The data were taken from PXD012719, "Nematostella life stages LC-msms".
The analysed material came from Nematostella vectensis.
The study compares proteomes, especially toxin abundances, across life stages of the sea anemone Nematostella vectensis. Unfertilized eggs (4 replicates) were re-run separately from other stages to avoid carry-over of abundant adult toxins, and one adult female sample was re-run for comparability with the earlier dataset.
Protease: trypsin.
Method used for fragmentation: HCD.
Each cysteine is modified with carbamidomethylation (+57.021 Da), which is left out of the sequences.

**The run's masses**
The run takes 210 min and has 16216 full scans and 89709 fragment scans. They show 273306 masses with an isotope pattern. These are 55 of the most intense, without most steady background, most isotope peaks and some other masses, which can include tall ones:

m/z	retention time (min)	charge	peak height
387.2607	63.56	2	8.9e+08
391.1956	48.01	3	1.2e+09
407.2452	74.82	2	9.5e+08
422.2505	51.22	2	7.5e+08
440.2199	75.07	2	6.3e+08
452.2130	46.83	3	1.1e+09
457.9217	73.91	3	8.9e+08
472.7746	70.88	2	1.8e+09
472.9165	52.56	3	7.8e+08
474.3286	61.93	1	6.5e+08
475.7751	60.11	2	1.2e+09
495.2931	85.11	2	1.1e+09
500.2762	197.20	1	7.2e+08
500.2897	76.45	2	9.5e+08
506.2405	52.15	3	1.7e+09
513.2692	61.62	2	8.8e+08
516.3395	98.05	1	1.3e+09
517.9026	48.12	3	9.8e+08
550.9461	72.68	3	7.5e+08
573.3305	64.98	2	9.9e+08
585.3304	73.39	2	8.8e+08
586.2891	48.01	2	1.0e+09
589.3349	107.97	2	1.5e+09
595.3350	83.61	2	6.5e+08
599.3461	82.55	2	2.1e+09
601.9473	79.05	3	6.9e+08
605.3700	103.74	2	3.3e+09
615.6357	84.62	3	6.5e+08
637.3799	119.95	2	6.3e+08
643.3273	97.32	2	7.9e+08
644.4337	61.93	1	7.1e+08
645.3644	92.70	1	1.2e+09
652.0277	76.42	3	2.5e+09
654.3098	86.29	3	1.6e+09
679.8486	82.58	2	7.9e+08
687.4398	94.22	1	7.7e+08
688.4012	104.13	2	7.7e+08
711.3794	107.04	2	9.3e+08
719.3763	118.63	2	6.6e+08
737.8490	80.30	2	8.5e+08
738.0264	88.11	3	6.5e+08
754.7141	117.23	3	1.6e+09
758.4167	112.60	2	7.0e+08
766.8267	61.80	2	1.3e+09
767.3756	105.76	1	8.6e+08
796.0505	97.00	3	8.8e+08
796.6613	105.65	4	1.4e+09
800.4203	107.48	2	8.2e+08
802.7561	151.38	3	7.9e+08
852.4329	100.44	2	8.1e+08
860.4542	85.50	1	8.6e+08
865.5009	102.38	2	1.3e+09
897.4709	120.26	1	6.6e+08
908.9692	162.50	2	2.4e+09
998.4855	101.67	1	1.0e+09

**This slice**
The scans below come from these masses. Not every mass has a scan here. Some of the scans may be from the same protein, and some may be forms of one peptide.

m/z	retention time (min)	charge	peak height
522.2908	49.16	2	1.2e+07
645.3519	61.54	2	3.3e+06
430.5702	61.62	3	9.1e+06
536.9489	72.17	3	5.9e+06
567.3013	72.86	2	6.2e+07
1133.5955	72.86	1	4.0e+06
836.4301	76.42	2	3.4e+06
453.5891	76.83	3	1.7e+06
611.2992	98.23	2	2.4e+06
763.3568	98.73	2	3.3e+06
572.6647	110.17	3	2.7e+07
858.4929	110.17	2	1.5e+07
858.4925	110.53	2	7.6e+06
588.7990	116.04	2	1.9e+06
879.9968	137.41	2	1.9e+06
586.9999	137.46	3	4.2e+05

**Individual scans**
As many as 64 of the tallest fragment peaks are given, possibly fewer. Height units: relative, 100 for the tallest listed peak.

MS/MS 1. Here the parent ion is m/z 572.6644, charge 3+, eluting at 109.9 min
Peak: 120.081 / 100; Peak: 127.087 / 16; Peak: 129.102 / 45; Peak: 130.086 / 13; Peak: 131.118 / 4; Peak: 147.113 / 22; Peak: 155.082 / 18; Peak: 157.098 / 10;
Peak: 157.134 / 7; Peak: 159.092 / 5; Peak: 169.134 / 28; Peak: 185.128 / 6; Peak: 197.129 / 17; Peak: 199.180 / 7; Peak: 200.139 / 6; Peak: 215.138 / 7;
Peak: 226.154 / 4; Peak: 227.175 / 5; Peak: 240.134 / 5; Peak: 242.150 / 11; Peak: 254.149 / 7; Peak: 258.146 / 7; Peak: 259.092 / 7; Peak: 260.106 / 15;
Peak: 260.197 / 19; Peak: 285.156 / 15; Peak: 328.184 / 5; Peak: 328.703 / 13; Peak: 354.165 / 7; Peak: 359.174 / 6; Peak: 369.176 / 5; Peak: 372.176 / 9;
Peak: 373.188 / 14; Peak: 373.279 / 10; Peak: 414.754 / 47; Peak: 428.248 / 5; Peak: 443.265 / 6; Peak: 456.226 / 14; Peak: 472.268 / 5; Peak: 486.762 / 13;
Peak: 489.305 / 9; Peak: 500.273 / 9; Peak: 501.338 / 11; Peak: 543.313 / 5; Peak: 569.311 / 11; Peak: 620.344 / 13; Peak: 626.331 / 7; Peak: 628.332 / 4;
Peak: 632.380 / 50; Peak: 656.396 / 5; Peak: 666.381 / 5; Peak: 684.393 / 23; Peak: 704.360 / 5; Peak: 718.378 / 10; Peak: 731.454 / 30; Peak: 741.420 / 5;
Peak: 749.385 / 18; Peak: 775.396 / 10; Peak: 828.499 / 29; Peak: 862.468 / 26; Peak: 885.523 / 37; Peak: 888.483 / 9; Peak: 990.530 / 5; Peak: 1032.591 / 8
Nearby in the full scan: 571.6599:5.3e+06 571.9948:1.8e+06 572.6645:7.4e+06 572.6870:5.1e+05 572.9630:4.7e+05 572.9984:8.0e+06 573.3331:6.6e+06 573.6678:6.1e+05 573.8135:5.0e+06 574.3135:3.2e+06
Peak annotations:
m/z 147.113: y1 +K
m/z 260.197: y2 +L
m/z 373.279: y3 +I
m/z 501.338: y4 +Q
m/z 632.380: y5 +M
m/z 731.454: y6 +V
m/z 828.499: y7 +P
m/z 414.754: y7^2
m/z 885.523: y8 +G
m/z 443.265: y8^2
m/z 1032.591: y9 +F
m/z 185.128: b2 +IA
m/z 684.393: b6
m/z 888.483: b8 +FG
m/z 129.102: y1-H2O
m/z 130.086: y1-NH3
m/z 666.381: b6-H2O
m/z 157.134: a2
m/z 656.396: a6
m/z 127.087: internal GP-CO
m/z 155.082: internal GP
m/z 169.134: internal PV-CO
m/z 197.129: internal PV
m/z 199.180: internal IL-CO
m/z 200.139: internal AK
m/z 227.175: internal IL
m/z 240.134: internal KE-H2O
m/z 242.150: internal QI
m/z 254.149: internal GPV
m/z 258.146: internal KE
m/z 259.092: internal EE
m/z 260.106: internal MQ
m/z 354.165: internal EEI-H2O
m/z 359.174: internal VMQ
m/z 372.176: internal EEI
m/z 373.188: internal MQI
m/z 456.226: internal PVMQ
m/z 500.273: internal KEEI
m/z 569.311: internal PVMQI
m/z 120.081: imm F
Top hit: IAKEEIFGPVMQILK
Probability correct: 0.99
Source protein: Aldehyde dehydrogenase domain-containing protein (NEMVEDRAFT_v1g245626, A7SJA5)

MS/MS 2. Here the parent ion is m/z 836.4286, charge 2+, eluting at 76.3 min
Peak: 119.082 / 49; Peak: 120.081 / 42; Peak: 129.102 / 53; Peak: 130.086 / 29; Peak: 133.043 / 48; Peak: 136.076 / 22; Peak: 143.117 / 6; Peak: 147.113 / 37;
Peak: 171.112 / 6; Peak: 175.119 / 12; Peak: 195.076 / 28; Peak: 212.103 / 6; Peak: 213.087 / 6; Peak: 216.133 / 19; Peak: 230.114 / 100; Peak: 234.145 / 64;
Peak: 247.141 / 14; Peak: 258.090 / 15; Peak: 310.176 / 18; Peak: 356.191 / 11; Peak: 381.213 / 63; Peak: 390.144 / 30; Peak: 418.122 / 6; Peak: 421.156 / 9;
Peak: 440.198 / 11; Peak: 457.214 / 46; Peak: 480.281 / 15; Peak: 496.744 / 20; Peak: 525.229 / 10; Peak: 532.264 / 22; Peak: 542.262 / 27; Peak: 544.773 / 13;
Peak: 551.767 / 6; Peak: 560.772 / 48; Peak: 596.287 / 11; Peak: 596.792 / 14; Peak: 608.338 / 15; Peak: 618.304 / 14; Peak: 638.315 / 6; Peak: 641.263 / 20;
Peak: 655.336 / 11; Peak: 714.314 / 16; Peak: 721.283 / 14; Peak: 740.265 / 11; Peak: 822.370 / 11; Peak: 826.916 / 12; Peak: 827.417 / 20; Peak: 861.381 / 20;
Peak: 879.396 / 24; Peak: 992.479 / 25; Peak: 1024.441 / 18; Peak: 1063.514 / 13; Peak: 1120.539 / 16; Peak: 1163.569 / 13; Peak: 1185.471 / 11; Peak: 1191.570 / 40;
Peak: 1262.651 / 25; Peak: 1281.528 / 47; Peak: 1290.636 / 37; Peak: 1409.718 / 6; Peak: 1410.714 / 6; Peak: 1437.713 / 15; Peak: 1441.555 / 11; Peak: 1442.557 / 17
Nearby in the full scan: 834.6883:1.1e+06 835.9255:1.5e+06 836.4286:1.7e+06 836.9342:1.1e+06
Peak annotations:
m/z 147.113: y1 +K
m/z 234.145: y2 +S
m/z 381.213: y3 +F
m/z 480.281: y4 +V
m/z 608.338: y6 +GA
m/z 457.214: b4
m/z 822.370: b7 +TTY
m/z 879.396: b8 +G
m/z 440.198: b8^2
m/z 992.479: b9 +L
m/z 496.744: b9^2
m/z 1063.514: b10 +A
m/z 532.264: b10^2
m/z 1120.539: b11 +G
m/z 560.772: b11^2
m/z 1191.570: b12 +A
m/z 596.287: b12^2
m/z 1290.636: b13 +V
m/z 1437.713: b14 +F
m/z 129.102: y1-H2O
m/z 130.086: y1-NH3
m/z 216.133: y2-H2O
m/z 861.381: b8-H2O
m/z 551.767: b11-H2O^2
m/z 1262.651: a13
m/z 1409.718: a14
m/z 826.916: precursor-H2O^2
m/z 827.417: precursor-NH3^2
m/z 143.117: internal GL-CO
m/z 171.112: internal GL
m/z 120.081: imm F
m/z 136.076: imm Y
m/z 596.792: b12^2+i
m/z 1410.714: a14+i
Top hit: RANDTTYGLAGAVFSK picked at isotope +1
Probability correct: 0.99
Source protein: Aldehyde dehydrogenase domain-containing protein (NEMVEDRAFT_v1g245626, A7SJA5)

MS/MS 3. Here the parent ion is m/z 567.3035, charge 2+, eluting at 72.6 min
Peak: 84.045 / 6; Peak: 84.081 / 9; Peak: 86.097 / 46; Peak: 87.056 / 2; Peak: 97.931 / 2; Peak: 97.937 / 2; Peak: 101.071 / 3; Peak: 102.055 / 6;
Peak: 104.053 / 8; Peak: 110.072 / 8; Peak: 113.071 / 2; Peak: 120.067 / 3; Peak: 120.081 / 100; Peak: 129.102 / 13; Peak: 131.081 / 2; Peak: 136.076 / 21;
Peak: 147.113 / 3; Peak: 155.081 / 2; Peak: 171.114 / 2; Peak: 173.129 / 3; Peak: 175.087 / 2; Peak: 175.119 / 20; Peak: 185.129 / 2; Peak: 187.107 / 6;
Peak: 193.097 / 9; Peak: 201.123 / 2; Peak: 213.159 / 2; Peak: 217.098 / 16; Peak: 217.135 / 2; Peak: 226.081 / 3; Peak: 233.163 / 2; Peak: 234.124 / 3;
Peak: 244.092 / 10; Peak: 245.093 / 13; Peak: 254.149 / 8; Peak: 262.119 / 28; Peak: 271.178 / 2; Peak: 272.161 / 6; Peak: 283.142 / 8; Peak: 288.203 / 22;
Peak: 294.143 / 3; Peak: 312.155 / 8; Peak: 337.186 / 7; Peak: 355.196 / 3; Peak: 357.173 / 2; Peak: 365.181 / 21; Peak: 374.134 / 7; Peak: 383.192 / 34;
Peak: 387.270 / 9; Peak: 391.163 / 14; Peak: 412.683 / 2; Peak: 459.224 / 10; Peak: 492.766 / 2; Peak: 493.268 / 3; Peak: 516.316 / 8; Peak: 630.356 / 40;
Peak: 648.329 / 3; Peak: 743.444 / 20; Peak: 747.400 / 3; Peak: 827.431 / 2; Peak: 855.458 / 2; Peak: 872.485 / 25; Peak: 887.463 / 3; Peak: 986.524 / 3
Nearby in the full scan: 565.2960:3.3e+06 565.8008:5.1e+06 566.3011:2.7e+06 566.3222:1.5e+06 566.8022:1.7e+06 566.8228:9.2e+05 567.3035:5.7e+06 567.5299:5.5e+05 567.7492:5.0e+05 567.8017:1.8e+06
Peak annotations:
m/z 175.119: y1 +R
m/z 288.203: y2 +I
m/z 387.270: y3 +V
m/z 516.316: y4 +E
m/z 630.356: y5 +N
m/z 743.444: y6 +I
m/z 872.485: y7 +E
m/z 986.524: y8 +N
m/z 262.119: b2 +FN
m/z 391.163: b3 +E
m/z 271.178: y2-NH3
m/z 855.458: y7-NH3
m/z 245.093: b2-NH3
m/z 374.134: b3-NH3
m/z 234.124: a2
m/z 213.159: internal VI
m/z 226.081: internal NE-H2O
m/z 244.092: internal NE
m/z 84.045: imm E-H2O
m/z 86.097: imm L/I
m/z 87.056: imm N
m/z 102.055: imm E
m/z 120.081: imm F
Top hit: FNEINEVIR
Probability correct: 0.99
Source protein: Aldehyde dehydrogenase domain-containing protein (NEMVEDRAFT_v1g245626, A7SJA5)

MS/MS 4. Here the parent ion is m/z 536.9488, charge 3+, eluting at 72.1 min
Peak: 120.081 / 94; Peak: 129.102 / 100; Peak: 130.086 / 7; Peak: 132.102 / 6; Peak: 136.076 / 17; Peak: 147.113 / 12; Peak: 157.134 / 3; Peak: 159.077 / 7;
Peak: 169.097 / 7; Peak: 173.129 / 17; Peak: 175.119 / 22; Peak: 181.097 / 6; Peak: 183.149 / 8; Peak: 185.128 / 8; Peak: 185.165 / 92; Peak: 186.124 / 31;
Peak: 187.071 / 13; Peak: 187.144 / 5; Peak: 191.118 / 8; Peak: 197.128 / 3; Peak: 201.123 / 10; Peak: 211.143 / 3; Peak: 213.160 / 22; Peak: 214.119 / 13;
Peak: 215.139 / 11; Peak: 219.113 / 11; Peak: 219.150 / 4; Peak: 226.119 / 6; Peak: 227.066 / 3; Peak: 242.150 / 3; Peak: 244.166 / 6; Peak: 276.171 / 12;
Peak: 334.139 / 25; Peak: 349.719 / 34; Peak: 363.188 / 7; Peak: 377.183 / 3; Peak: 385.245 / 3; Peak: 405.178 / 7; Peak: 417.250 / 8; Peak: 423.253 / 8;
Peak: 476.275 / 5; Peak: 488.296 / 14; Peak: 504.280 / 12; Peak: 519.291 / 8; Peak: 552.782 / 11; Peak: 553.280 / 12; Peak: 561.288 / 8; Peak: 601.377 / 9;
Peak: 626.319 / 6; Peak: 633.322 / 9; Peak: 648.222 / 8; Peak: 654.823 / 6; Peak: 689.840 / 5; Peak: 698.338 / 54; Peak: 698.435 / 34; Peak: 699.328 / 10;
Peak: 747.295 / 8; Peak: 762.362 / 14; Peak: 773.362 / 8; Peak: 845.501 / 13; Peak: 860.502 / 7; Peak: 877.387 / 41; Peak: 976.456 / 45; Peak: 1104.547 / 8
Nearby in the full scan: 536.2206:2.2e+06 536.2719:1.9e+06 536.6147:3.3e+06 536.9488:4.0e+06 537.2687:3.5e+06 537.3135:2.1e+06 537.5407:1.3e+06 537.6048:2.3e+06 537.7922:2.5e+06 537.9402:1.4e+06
Peak annotations:
m/z 175.119: y1 +R
m/z 417.250: y3 +LE
m/z 633.322: y5 +ES
m/z 762.362: y6 +E
m/z 877.387: y7 +D
m/z 976.456: y8 +V
m/z 626.319: y10^2 +FK
m/z 654.823: y11^2 +G
m/z 698.338: y12^2 +S
m/z 213.160: b2 +LV
m/z 504.280: b5 +SGF
m/z 1104.547: b10
m/z 552.782: b10^2
m/z 689.840: y12-NH3^2
m/z 185.165: a2
m/z 173.129: internal SL-CO
m/z 201.123: internal SL
m/z 276.171: internal FK
m/z 120.081: imm F
m/z 553.280: b10^2+i
Top hit: LVSGFKVDEESLER picked at isotope +1
Probability correct: 0.99
Source protein: Alpha-macroglobulin receptor-binding domain-containing protein (NEMVEDRAFT_v1g11150, A7SSB9)

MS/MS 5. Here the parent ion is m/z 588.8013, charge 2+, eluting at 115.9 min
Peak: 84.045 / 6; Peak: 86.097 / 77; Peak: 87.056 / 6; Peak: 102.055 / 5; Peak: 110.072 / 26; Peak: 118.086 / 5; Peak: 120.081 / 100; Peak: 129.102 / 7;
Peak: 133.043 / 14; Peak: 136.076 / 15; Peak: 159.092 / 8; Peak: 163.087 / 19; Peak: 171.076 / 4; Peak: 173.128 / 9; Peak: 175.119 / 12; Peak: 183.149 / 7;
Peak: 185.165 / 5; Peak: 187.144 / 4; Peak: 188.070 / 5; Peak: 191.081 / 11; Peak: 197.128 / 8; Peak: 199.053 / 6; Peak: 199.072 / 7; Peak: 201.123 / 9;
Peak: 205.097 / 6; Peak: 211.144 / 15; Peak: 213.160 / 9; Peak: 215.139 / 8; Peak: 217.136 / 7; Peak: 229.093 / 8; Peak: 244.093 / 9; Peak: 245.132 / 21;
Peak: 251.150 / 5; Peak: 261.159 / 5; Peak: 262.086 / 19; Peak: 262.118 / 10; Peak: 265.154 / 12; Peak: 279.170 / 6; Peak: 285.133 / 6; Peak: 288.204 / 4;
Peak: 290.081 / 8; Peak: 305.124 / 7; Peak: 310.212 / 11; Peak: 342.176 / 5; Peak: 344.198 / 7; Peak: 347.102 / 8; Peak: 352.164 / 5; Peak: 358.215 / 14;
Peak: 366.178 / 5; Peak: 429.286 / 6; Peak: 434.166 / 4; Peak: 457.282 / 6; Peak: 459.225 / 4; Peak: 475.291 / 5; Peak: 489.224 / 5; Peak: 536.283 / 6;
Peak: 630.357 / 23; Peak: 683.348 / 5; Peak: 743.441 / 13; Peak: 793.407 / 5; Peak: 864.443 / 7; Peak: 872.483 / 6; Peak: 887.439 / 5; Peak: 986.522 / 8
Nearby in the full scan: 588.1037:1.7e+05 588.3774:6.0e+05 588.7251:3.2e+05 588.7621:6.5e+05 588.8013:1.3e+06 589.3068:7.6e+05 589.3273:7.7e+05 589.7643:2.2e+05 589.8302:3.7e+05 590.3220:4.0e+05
Compared with scan 3, the neutral mass is about 43.00 Da heavier. The peaks in common include that scan's y1, y2, y5, y6, y7 and y8. Moved by the same mass: scan 3's b3 to 434.166.
Peak annotations:
m/z 175.119: y1 +R
m/z 288.204: y2 +I
m/z 630.357: y5 +NEV
m/z 743.441: y6 +I
m/z 872.483: y7 +E
m/z 986.522: y8 +N
m/z 191.081: b1 +(+43.01)-F
m/z 305.124: b2 +N
m/z 434.166: b3 +E
m/z 163.087: a1
m/z 185.165: internal VI-CO
m/z 213.160: internal VI
m/z 244.093: internal NE
m/z 84.045: imm E-H2O
m/z 86.097: imm L/I
m/z 87.056: imm N
m/z 102.055: imm E
m/z 120.081: imm F
Top hit: (+43.01)-FNEINEVIR
Probability correct: 0.85
Source protein: Aldehyde dehydrogenase domain-containing protein (NEMVEDRAFT_v1g245626, A7SJA5)

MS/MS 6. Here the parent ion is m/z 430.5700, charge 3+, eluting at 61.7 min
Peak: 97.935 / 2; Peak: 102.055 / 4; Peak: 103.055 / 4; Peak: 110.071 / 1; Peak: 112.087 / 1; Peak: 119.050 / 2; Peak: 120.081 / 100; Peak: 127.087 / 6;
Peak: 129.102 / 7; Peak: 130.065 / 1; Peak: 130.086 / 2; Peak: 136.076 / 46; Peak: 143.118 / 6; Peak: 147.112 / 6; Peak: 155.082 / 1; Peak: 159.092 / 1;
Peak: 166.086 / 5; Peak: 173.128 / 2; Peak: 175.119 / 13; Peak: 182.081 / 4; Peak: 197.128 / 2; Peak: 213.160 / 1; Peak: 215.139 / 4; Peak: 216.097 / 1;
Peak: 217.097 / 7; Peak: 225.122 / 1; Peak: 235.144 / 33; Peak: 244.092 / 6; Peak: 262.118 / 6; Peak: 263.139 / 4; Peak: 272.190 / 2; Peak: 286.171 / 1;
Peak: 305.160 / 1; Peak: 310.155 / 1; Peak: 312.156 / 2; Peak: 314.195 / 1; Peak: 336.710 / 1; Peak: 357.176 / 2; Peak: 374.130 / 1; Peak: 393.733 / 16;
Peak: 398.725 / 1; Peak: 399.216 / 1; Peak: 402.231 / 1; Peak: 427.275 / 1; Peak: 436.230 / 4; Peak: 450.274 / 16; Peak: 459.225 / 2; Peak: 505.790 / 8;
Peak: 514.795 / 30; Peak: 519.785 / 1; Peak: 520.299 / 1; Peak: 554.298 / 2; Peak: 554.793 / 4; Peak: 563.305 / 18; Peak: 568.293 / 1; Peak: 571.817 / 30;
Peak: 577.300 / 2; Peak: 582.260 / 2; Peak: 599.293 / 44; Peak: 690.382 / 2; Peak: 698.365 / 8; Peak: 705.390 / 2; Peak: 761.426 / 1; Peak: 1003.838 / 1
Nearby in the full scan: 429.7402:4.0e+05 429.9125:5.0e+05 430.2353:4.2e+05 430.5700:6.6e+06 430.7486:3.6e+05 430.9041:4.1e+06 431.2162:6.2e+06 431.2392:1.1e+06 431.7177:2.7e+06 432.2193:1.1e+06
Peak annotations:
m/z 175.119: y1 +R
m/z 272.190: y4^2 +VIR
m/z 336.710: y5^2 +E
m/z 393.733: y6^2 +N
m/z 450.274: y7^2 +I
m/z 514.795: y8^2 +E
m/z 571.817: y9^2 +N
m/z 262.118: b2 +FN
m/z 314.195: y2-NH3
m/z 427.275: y3-NH3
m/z 505.790: y8-H2O^2
m/z 563.305: y9-NH3^2
m/z 374.130: b3-NH3
m/z 213.160: internal VI
m/z 216.097: internal NE-CO
m/z 244.092: internal NE
m/z 357.176: internal NEI
m/z 102.055: imm E
m/z 112.087: imm R-NH3
m/z 120.081: imm F
Top hit: FNEINEVIRR
Probability correct: 0.99
Source protein: Aldehyde dehydrogenase domain-containing protein (NEMVEDRAFT_v1g245626, A7SJA5)

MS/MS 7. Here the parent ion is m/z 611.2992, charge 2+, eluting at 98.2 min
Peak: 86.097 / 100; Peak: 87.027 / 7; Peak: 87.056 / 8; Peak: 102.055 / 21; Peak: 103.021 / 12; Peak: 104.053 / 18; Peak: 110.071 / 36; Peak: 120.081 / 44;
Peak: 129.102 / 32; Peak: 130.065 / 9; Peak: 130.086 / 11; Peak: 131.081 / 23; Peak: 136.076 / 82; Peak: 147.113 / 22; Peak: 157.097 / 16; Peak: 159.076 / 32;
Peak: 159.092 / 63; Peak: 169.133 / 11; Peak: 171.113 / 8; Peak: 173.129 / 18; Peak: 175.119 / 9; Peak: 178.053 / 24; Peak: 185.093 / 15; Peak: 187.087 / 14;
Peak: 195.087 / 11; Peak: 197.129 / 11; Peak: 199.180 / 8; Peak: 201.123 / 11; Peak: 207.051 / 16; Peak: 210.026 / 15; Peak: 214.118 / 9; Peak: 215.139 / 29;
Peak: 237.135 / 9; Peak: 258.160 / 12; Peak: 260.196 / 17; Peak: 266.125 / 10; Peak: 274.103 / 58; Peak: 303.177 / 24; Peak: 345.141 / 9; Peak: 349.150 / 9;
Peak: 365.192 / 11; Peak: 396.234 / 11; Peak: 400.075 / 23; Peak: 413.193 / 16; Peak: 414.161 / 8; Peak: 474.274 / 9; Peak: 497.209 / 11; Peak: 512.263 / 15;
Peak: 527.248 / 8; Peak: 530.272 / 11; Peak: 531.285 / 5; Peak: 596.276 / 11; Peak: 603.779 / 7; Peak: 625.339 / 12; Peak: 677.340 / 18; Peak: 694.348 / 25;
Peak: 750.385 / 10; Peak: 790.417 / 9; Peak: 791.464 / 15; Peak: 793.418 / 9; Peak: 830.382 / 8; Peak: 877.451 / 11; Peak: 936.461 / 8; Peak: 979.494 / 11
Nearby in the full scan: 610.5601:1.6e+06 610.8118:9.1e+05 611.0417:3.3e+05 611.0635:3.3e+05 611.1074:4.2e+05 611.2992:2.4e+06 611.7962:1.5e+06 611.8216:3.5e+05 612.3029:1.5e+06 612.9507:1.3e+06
Peak annotations:
m/z 530.272: y5
m/z 677.340: y6 +F
m/z 790.417: y7 +I
m/z 877.451: y8 +S
m/z 159.076: b2 +TG
m/z 274.103: b3 +D
m/z 345.141: b4 +A
m/z 414.161: b5-H2O
m/z 527.248: b6-H2O
m/z 131.081: a2
m/z 266.125: internal AGH
m/z 365.192: internal AGHV
m/z 413.193: internal FAGH
m/z 86.097: imm L/I
m/z 110.071: imm H
m/z 120.081: imm F
Top hit: TGDASIFAGHVF
Probability correct: 0.99
Source protein: EF-hand domain-containing protein (NEMVEDRAFT_v1g177264, A7RFS3)

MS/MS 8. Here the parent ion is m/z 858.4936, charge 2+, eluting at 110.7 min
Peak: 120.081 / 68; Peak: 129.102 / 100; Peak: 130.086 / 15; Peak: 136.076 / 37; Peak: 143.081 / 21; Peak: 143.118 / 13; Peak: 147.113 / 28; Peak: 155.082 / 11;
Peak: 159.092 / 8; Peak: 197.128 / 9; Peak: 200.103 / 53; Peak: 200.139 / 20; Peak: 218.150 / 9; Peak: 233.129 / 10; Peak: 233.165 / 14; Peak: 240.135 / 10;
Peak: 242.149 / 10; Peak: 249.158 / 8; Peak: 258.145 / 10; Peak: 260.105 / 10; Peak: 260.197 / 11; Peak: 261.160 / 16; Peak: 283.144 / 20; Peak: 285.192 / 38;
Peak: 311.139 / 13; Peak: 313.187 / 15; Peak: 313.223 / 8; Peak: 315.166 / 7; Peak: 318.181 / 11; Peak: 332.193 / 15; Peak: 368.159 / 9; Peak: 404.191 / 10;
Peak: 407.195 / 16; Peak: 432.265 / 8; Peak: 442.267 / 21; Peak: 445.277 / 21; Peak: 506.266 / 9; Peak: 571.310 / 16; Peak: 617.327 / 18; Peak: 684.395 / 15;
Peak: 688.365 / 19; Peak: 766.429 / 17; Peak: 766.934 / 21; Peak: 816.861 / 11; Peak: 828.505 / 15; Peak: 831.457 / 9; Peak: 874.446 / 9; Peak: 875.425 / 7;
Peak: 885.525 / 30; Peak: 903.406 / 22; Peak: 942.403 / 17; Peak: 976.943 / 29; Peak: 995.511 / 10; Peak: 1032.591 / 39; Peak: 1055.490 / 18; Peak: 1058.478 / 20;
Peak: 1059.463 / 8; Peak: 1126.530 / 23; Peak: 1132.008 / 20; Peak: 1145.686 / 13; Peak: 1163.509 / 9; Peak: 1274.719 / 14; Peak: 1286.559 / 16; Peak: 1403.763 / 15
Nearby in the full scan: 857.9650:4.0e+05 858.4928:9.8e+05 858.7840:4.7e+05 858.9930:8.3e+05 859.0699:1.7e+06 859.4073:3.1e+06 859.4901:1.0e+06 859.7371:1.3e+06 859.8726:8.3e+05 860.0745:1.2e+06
The same neutral mass as scan 1, in a different charge state. The peaks in common include scan 1's b6, y1, y2, y7, y8 and y9.
Peak annotations:
m/z 147.113: y1 +K
m/z 260.197: y2 +L
m/z 828.505: y7
m/z 885.525: y8 +G
m/z 1032.591: y9 +F
m/z 1145.686: y10 +I
m/z 1274.719: y11 +E
m/z 1403.763: y12 +E
m/z 766.429: y13^2 +K
m/z 313.223: b3 +IAK
m/z 442.267: b4 +E
m/z 571.310: b5 +E
m/z 684.395: b6 +I
m/z 831.457: b7 +F
m/z 129.102: y1-H2O
m/z 130.086: y1-NH3
m/z 318.181: internal IFG
m/z 120.081: imm F
m/z 766.934: y13^2+i
Top hit: IAKEEIFGPVMQILK
Probability correct: 0.99
Source protein: Aldehyde dehydrogenase domain-containing protein (NEMVEDRAFT_v1g245626, A7SJA5)

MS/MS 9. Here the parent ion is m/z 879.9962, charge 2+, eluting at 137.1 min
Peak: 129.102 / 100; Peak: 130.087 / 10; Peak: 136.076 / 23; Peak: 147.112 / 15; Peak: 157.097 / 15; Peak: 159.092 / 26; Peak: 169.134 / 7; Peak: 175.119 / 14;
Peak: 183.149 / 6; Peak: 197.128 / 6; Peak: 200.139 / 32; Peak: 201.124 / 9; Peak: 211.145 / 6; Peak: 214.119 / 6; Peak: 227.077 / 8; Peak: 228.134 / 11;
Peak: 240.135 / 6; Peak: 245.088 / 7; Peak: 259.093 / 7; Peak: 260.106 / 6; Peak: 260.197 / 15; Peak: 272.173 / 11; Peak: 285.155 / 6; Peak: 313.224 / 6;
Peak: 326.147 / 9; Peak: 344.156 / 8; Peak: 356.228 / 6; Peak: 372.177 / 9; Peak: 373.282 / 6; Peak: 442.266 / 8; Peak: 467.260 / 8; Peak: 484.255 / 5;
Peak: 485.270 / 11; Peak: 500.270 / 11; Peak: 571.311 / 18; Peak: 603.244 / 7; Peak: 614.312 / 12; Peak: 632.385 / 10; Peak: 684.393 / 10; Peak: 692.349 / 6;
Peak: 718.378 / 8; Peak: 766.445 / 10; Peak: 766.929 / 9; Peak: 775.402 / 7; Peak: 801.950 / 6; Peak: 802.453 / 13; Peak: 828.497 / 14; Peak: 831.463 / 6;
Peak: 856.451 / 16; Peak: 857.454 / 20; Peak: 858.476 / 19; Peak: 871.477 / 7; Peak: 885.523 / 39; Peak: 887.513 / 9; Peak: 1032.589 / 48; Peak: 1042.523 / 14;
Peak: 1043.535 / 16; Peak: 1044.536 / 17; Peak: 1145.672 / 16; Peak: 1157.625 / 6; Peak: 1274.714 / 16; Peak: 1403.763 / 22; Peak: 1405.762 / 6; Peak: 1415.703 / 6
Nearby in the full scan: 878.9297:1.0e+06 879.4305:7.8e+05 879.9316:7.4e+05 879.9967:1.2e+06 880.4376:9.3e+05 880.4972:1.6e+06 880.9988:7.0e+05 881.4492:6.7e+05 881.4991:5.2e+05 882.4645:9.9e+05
Compared with scan 8, this peptide measures about 43.01 Da heavier. Shared peaks include scan 8's y1, y2, y7, y8, y9, y10, y11 and y12. Shifted by that mass: that scan's b3 to 356.228, b4 to 485.270, b5 to 614.312.
Peak annotations:
m/z 147.112: y1 +K
m/z 260.197: y2 +L
m/z 373.282: y3 +I
m/z 632.385: y5 +MQ
m/z 828.497: y7 +PV
m/z 885.523: y8 +G
m/z 1032.589: y9 +F
m/z 1145.672: y10 +I
m/z 1274.714: y11 +E
m/z 1403.763: y12 +E
m/z 801.950: y14^2 +AK
m/z 157.097: b1 +(+43.01)-I
m/z 228.134: b2 +A
m/z 356.228: b3 +K
m/z 485.270: b4 +E
m/z 614.312: b5 +E
m/z 130.087: y1-NH3
m/z 467.260: b4-H2O
m/z 856.451: b7-H2O
m/z 129.102: a1
m/z 200.139: a2
m/z 871.477: precursor-NH3^2
m/z 169.134: internal PV-CO
m/z 197.128: internal PV
m/z 259.093: internal EE
m/z 260.106: internal MQ
m/z 372.177: internal EEI
m/z 500.270: internal KEEI
Top hit: (+43.01)-IAKEEIFGPVMQILK
Probability correct: 0.90
Source protein: Aldehyde dehydrogenase domain-containing protein (NEMVEDRAFT_v1g245626, A7SJA5)

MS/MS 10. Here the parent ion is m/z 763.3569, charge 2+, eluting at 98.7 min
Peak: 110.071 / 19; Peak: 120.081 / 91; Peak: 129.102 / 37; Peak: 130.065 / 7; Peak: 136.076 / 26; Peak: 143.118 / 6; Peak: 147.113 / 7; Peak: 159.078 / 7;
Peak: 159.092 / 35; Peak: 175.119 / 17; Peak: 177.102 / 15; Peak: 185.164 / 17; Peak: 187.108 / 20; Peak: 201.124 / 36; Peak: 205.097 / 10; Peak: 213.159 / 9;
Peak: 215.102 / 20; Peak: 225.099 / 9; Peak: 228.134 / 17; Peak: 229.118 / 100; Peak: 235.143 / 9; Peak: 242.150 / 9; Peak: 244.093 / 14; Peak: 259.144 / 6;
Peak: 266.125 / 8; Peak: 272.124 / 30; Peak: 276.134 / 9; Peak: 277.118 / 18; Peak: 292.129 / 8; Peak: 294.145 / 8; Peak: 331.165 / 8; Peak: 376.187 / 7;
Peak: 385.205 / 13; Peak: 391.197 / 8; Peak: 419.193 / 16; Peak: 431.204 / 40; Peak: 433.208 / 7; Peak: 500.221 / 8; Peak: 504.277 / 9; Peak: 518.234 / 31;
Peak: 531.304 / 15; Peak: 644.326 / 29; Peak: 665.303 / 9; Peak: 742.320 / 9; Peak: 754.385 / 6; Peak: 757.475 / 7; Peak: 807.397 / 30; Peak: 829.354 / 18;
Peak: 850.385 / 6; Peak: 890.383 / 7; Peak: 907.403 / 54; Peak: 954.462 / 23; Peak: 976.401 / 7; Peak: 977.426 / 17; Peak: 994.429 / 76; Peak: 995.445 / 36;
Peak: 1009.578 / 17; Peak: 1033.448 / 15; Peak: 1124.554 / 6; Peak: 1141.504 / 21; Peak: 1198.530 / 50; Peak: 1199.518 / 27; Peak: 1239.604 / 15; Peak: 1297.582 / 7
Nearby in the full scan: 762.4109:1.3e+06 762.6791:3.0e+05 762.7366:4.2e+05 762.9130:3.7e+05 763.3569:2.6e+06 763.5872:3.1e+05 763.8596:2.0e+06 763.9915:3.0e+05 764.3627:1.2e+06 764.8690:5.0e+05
Peak annotations:
m/z 294.145: y2 +QF
m/z 431.204: y3 +H
m/z 518.234: y4 +S
m/z 665.303: y5 +F
m/z 850.385: y7 +GQ
m/z 907.403: y8 +G
m/z 994.429: y9 +S
m/z 1141.504: y10 +F
m/z 1198.530: y11 +G
m/z 1297.582: y12 +V
m/z 229.118: b2 +ID
m/z 385.205: b4 +VG
m/z 276.134: y2-H2O
m/z 277.118: y2-NH3
m/z 500.221: y4-H2O
m/z 890.383: y8-NH3
m/z 201.124: a2
m/z 177.102: internal GF-CO
m/z 187.108: internal DV-CO
m/z 205.097: internal GF
m/z 215.102: internal DV
m/z 225.099: internal SH
m/z 266.125: internal HQ
m/z 272.124: internal DVG
m/z 292.129: internal GFS
m/z 391.197: internal VGFS
m/z 419.193: internal DVGF
m/z 110.071: imm H
m/z 120.081: imm F
Top hit: IDVGFSGGQFSHQF
Probability correct: 0.99
Source protein: Alpha-macroglobulin receptor-binding domain-containing protein (NEMVEDRAFT_v1g11150, A7SSB9)

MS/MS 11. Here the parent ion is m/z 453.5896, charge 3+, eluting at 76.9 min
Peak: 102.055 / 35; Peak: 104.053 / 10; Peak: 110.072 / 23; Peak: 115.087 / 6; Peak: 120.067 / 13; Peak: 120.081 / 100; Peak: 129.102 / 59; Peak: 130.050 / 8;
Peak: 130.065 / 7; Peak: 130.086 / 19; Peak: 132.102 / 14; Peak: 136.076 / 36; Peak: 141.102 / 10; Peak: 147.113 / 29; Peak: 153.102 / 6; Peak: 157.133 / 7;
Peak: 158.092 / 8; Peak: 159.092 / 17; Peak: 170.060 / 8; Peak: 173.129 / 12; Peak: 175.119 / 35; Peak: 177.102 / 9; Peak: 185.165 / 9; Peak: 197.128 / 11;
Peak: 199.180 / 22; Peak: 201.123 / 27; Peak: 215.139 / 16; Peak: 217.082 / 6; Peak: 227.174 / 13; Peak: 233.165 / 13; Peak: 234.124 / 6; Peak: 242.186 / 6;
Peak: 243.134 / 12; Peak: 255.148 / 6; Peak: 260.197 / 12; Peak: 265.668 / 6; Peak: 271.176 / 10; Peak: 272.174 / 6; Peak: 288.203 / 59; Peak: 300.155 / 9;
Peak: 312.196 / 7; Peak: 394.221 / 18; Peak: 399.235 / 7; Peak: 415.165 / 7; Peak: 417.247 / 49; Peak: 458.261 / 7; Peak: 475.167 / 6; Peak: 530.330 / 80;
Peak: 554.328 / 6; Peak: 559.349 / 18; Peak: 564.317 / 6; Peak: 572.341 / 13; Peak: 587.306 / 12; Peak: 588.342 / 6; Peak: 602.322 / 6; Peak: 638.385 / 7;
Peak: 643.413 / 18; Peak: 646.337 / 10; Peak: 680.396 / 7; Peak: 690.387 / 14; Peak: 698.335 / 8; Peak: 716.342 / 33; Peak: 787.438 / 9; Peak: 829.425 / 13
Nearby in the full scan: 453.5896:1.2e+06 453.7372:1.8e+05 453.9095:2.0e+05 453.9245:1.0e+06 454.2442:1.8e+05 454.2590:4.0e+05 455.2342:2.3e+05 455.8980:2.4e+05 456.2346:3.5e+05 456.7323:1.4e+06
Peak annotations:
m/z 175.119: y1 +R
m/z 288.203: y2 +L
m/z 417.247: y3 +E
m/z 530.330: y4 +L
m/z 265.668: y4^2
m/z 643.413: y5 +I
m/z 242.186: b2 +KL
m/z 458.261: b4 +TD
m/z 587.306: b5 +E
m/z 716.342: b6 +E
m/z 829.425: b7 +I
m/z 158.092: y1-NH3
m/z 271.176: y2-NH3
m/z 399.235: y3-H2O
m/z 698.335: b6-H2O
m/z 475.167: internal TDEE
m/z 102.055: imm E
Top hit: KLTDEEILELR
Probability correct: 0.99
Source protein: EF-hand domain-containing protein (NEMVEDRAFT_v1g177264, A7RFS3)

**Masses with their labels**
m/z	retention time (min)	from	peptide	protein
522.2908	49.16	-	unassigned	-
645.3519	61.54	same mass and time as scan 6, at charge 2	FNEINEVIRR	Aldehyde dehydrogenase domain-containing protein (A7SJA5)
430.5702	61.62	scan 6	FNEINEVIRR	Aldehyde dehydrogenase domain-containing protein (A7SJA5)
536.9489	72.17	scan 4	LVSGFKVDEESLER picked at isotope +1	Alpha-macroglobulin receptor-binding domain-containing protein (A7SSB9)
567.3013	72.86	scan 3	FNEINEVIR	Aldehyde dehydrogenase domain-containing protein (A7SJA5)
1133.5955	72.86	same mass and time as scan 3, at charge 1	FNEINEVIR	Aldehyde dehydrogenase domain-containing protein (A7SJA5)
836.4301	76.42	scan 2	RANDTTYGLAGAVFSK picked at isotope +1	Aldehyde dehydrogenase domain-containing protein (A7SJA5)
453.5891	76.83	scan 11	KLTDEEILELR	EF-hand domain-containing protein (A7RFS3)
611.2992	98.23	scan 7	TGDASIFAGHVF	EF-hand domain-containing protein (A7RFS3)
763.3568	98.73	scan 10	IDVGFSGGQFSHQF	Alpha-macroglobulin receptor-binding domain-containing protein (A7SSB9)
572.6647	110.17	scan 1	IAKEEIFGPVMQILK	Aldehyde dehydrogenase domain-containing protein (A7SJA5)
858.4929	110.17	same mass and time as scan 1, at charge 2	IAKEEIFGPVMQILK	Aldehyde dehydrogenase domain-containing protein (A7SJA5)
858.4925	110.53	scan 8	IAKEEIFGPVMQILK	Aldehyde dehydrogenase domain-containing protein (A7SJA5)
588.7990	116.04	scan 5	(+43.01)-FNEINEVIR	Aldehyde dehydrogenase domain-containing protein (A7SJA5)
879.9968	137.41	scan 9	(+43.01)-IAKEEIFGPVMQILK	Aldehyde dehydrogenase domain-containing protein (A7SJA5)
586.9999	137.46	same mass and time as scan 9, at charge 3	(+43.01)-IAKEEIFGPVMQILK	Aldehyde dehydrogenase domain-containing protein (A7SJA5)

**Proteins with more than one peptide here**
- Scans 1, 2, 3, 5, 6, 8 and 9: 4 peptides of Aldehyde dehydrogenase domain-containing protein (NEMVEDRAFT_v1g245626, A7SJA5). These scans cover residues 383-422 of its 460 residues.
- Scans 4 and 10: 2 peptides of Alpha-macroglobulin receptor-binding domain-containing protein (NEMVEDRAFT_v1g11150, A7SSB9). These scans cover residues 370-383 and 478-491 of its 547 residues.
- Scans 7 and 11: 2 peptides of EF-hand domain-containing protein (NEMVEDRAFT_v1g177264, A7RFS3). These scans cover residues 10-20 and 61-72 of its 195 residues.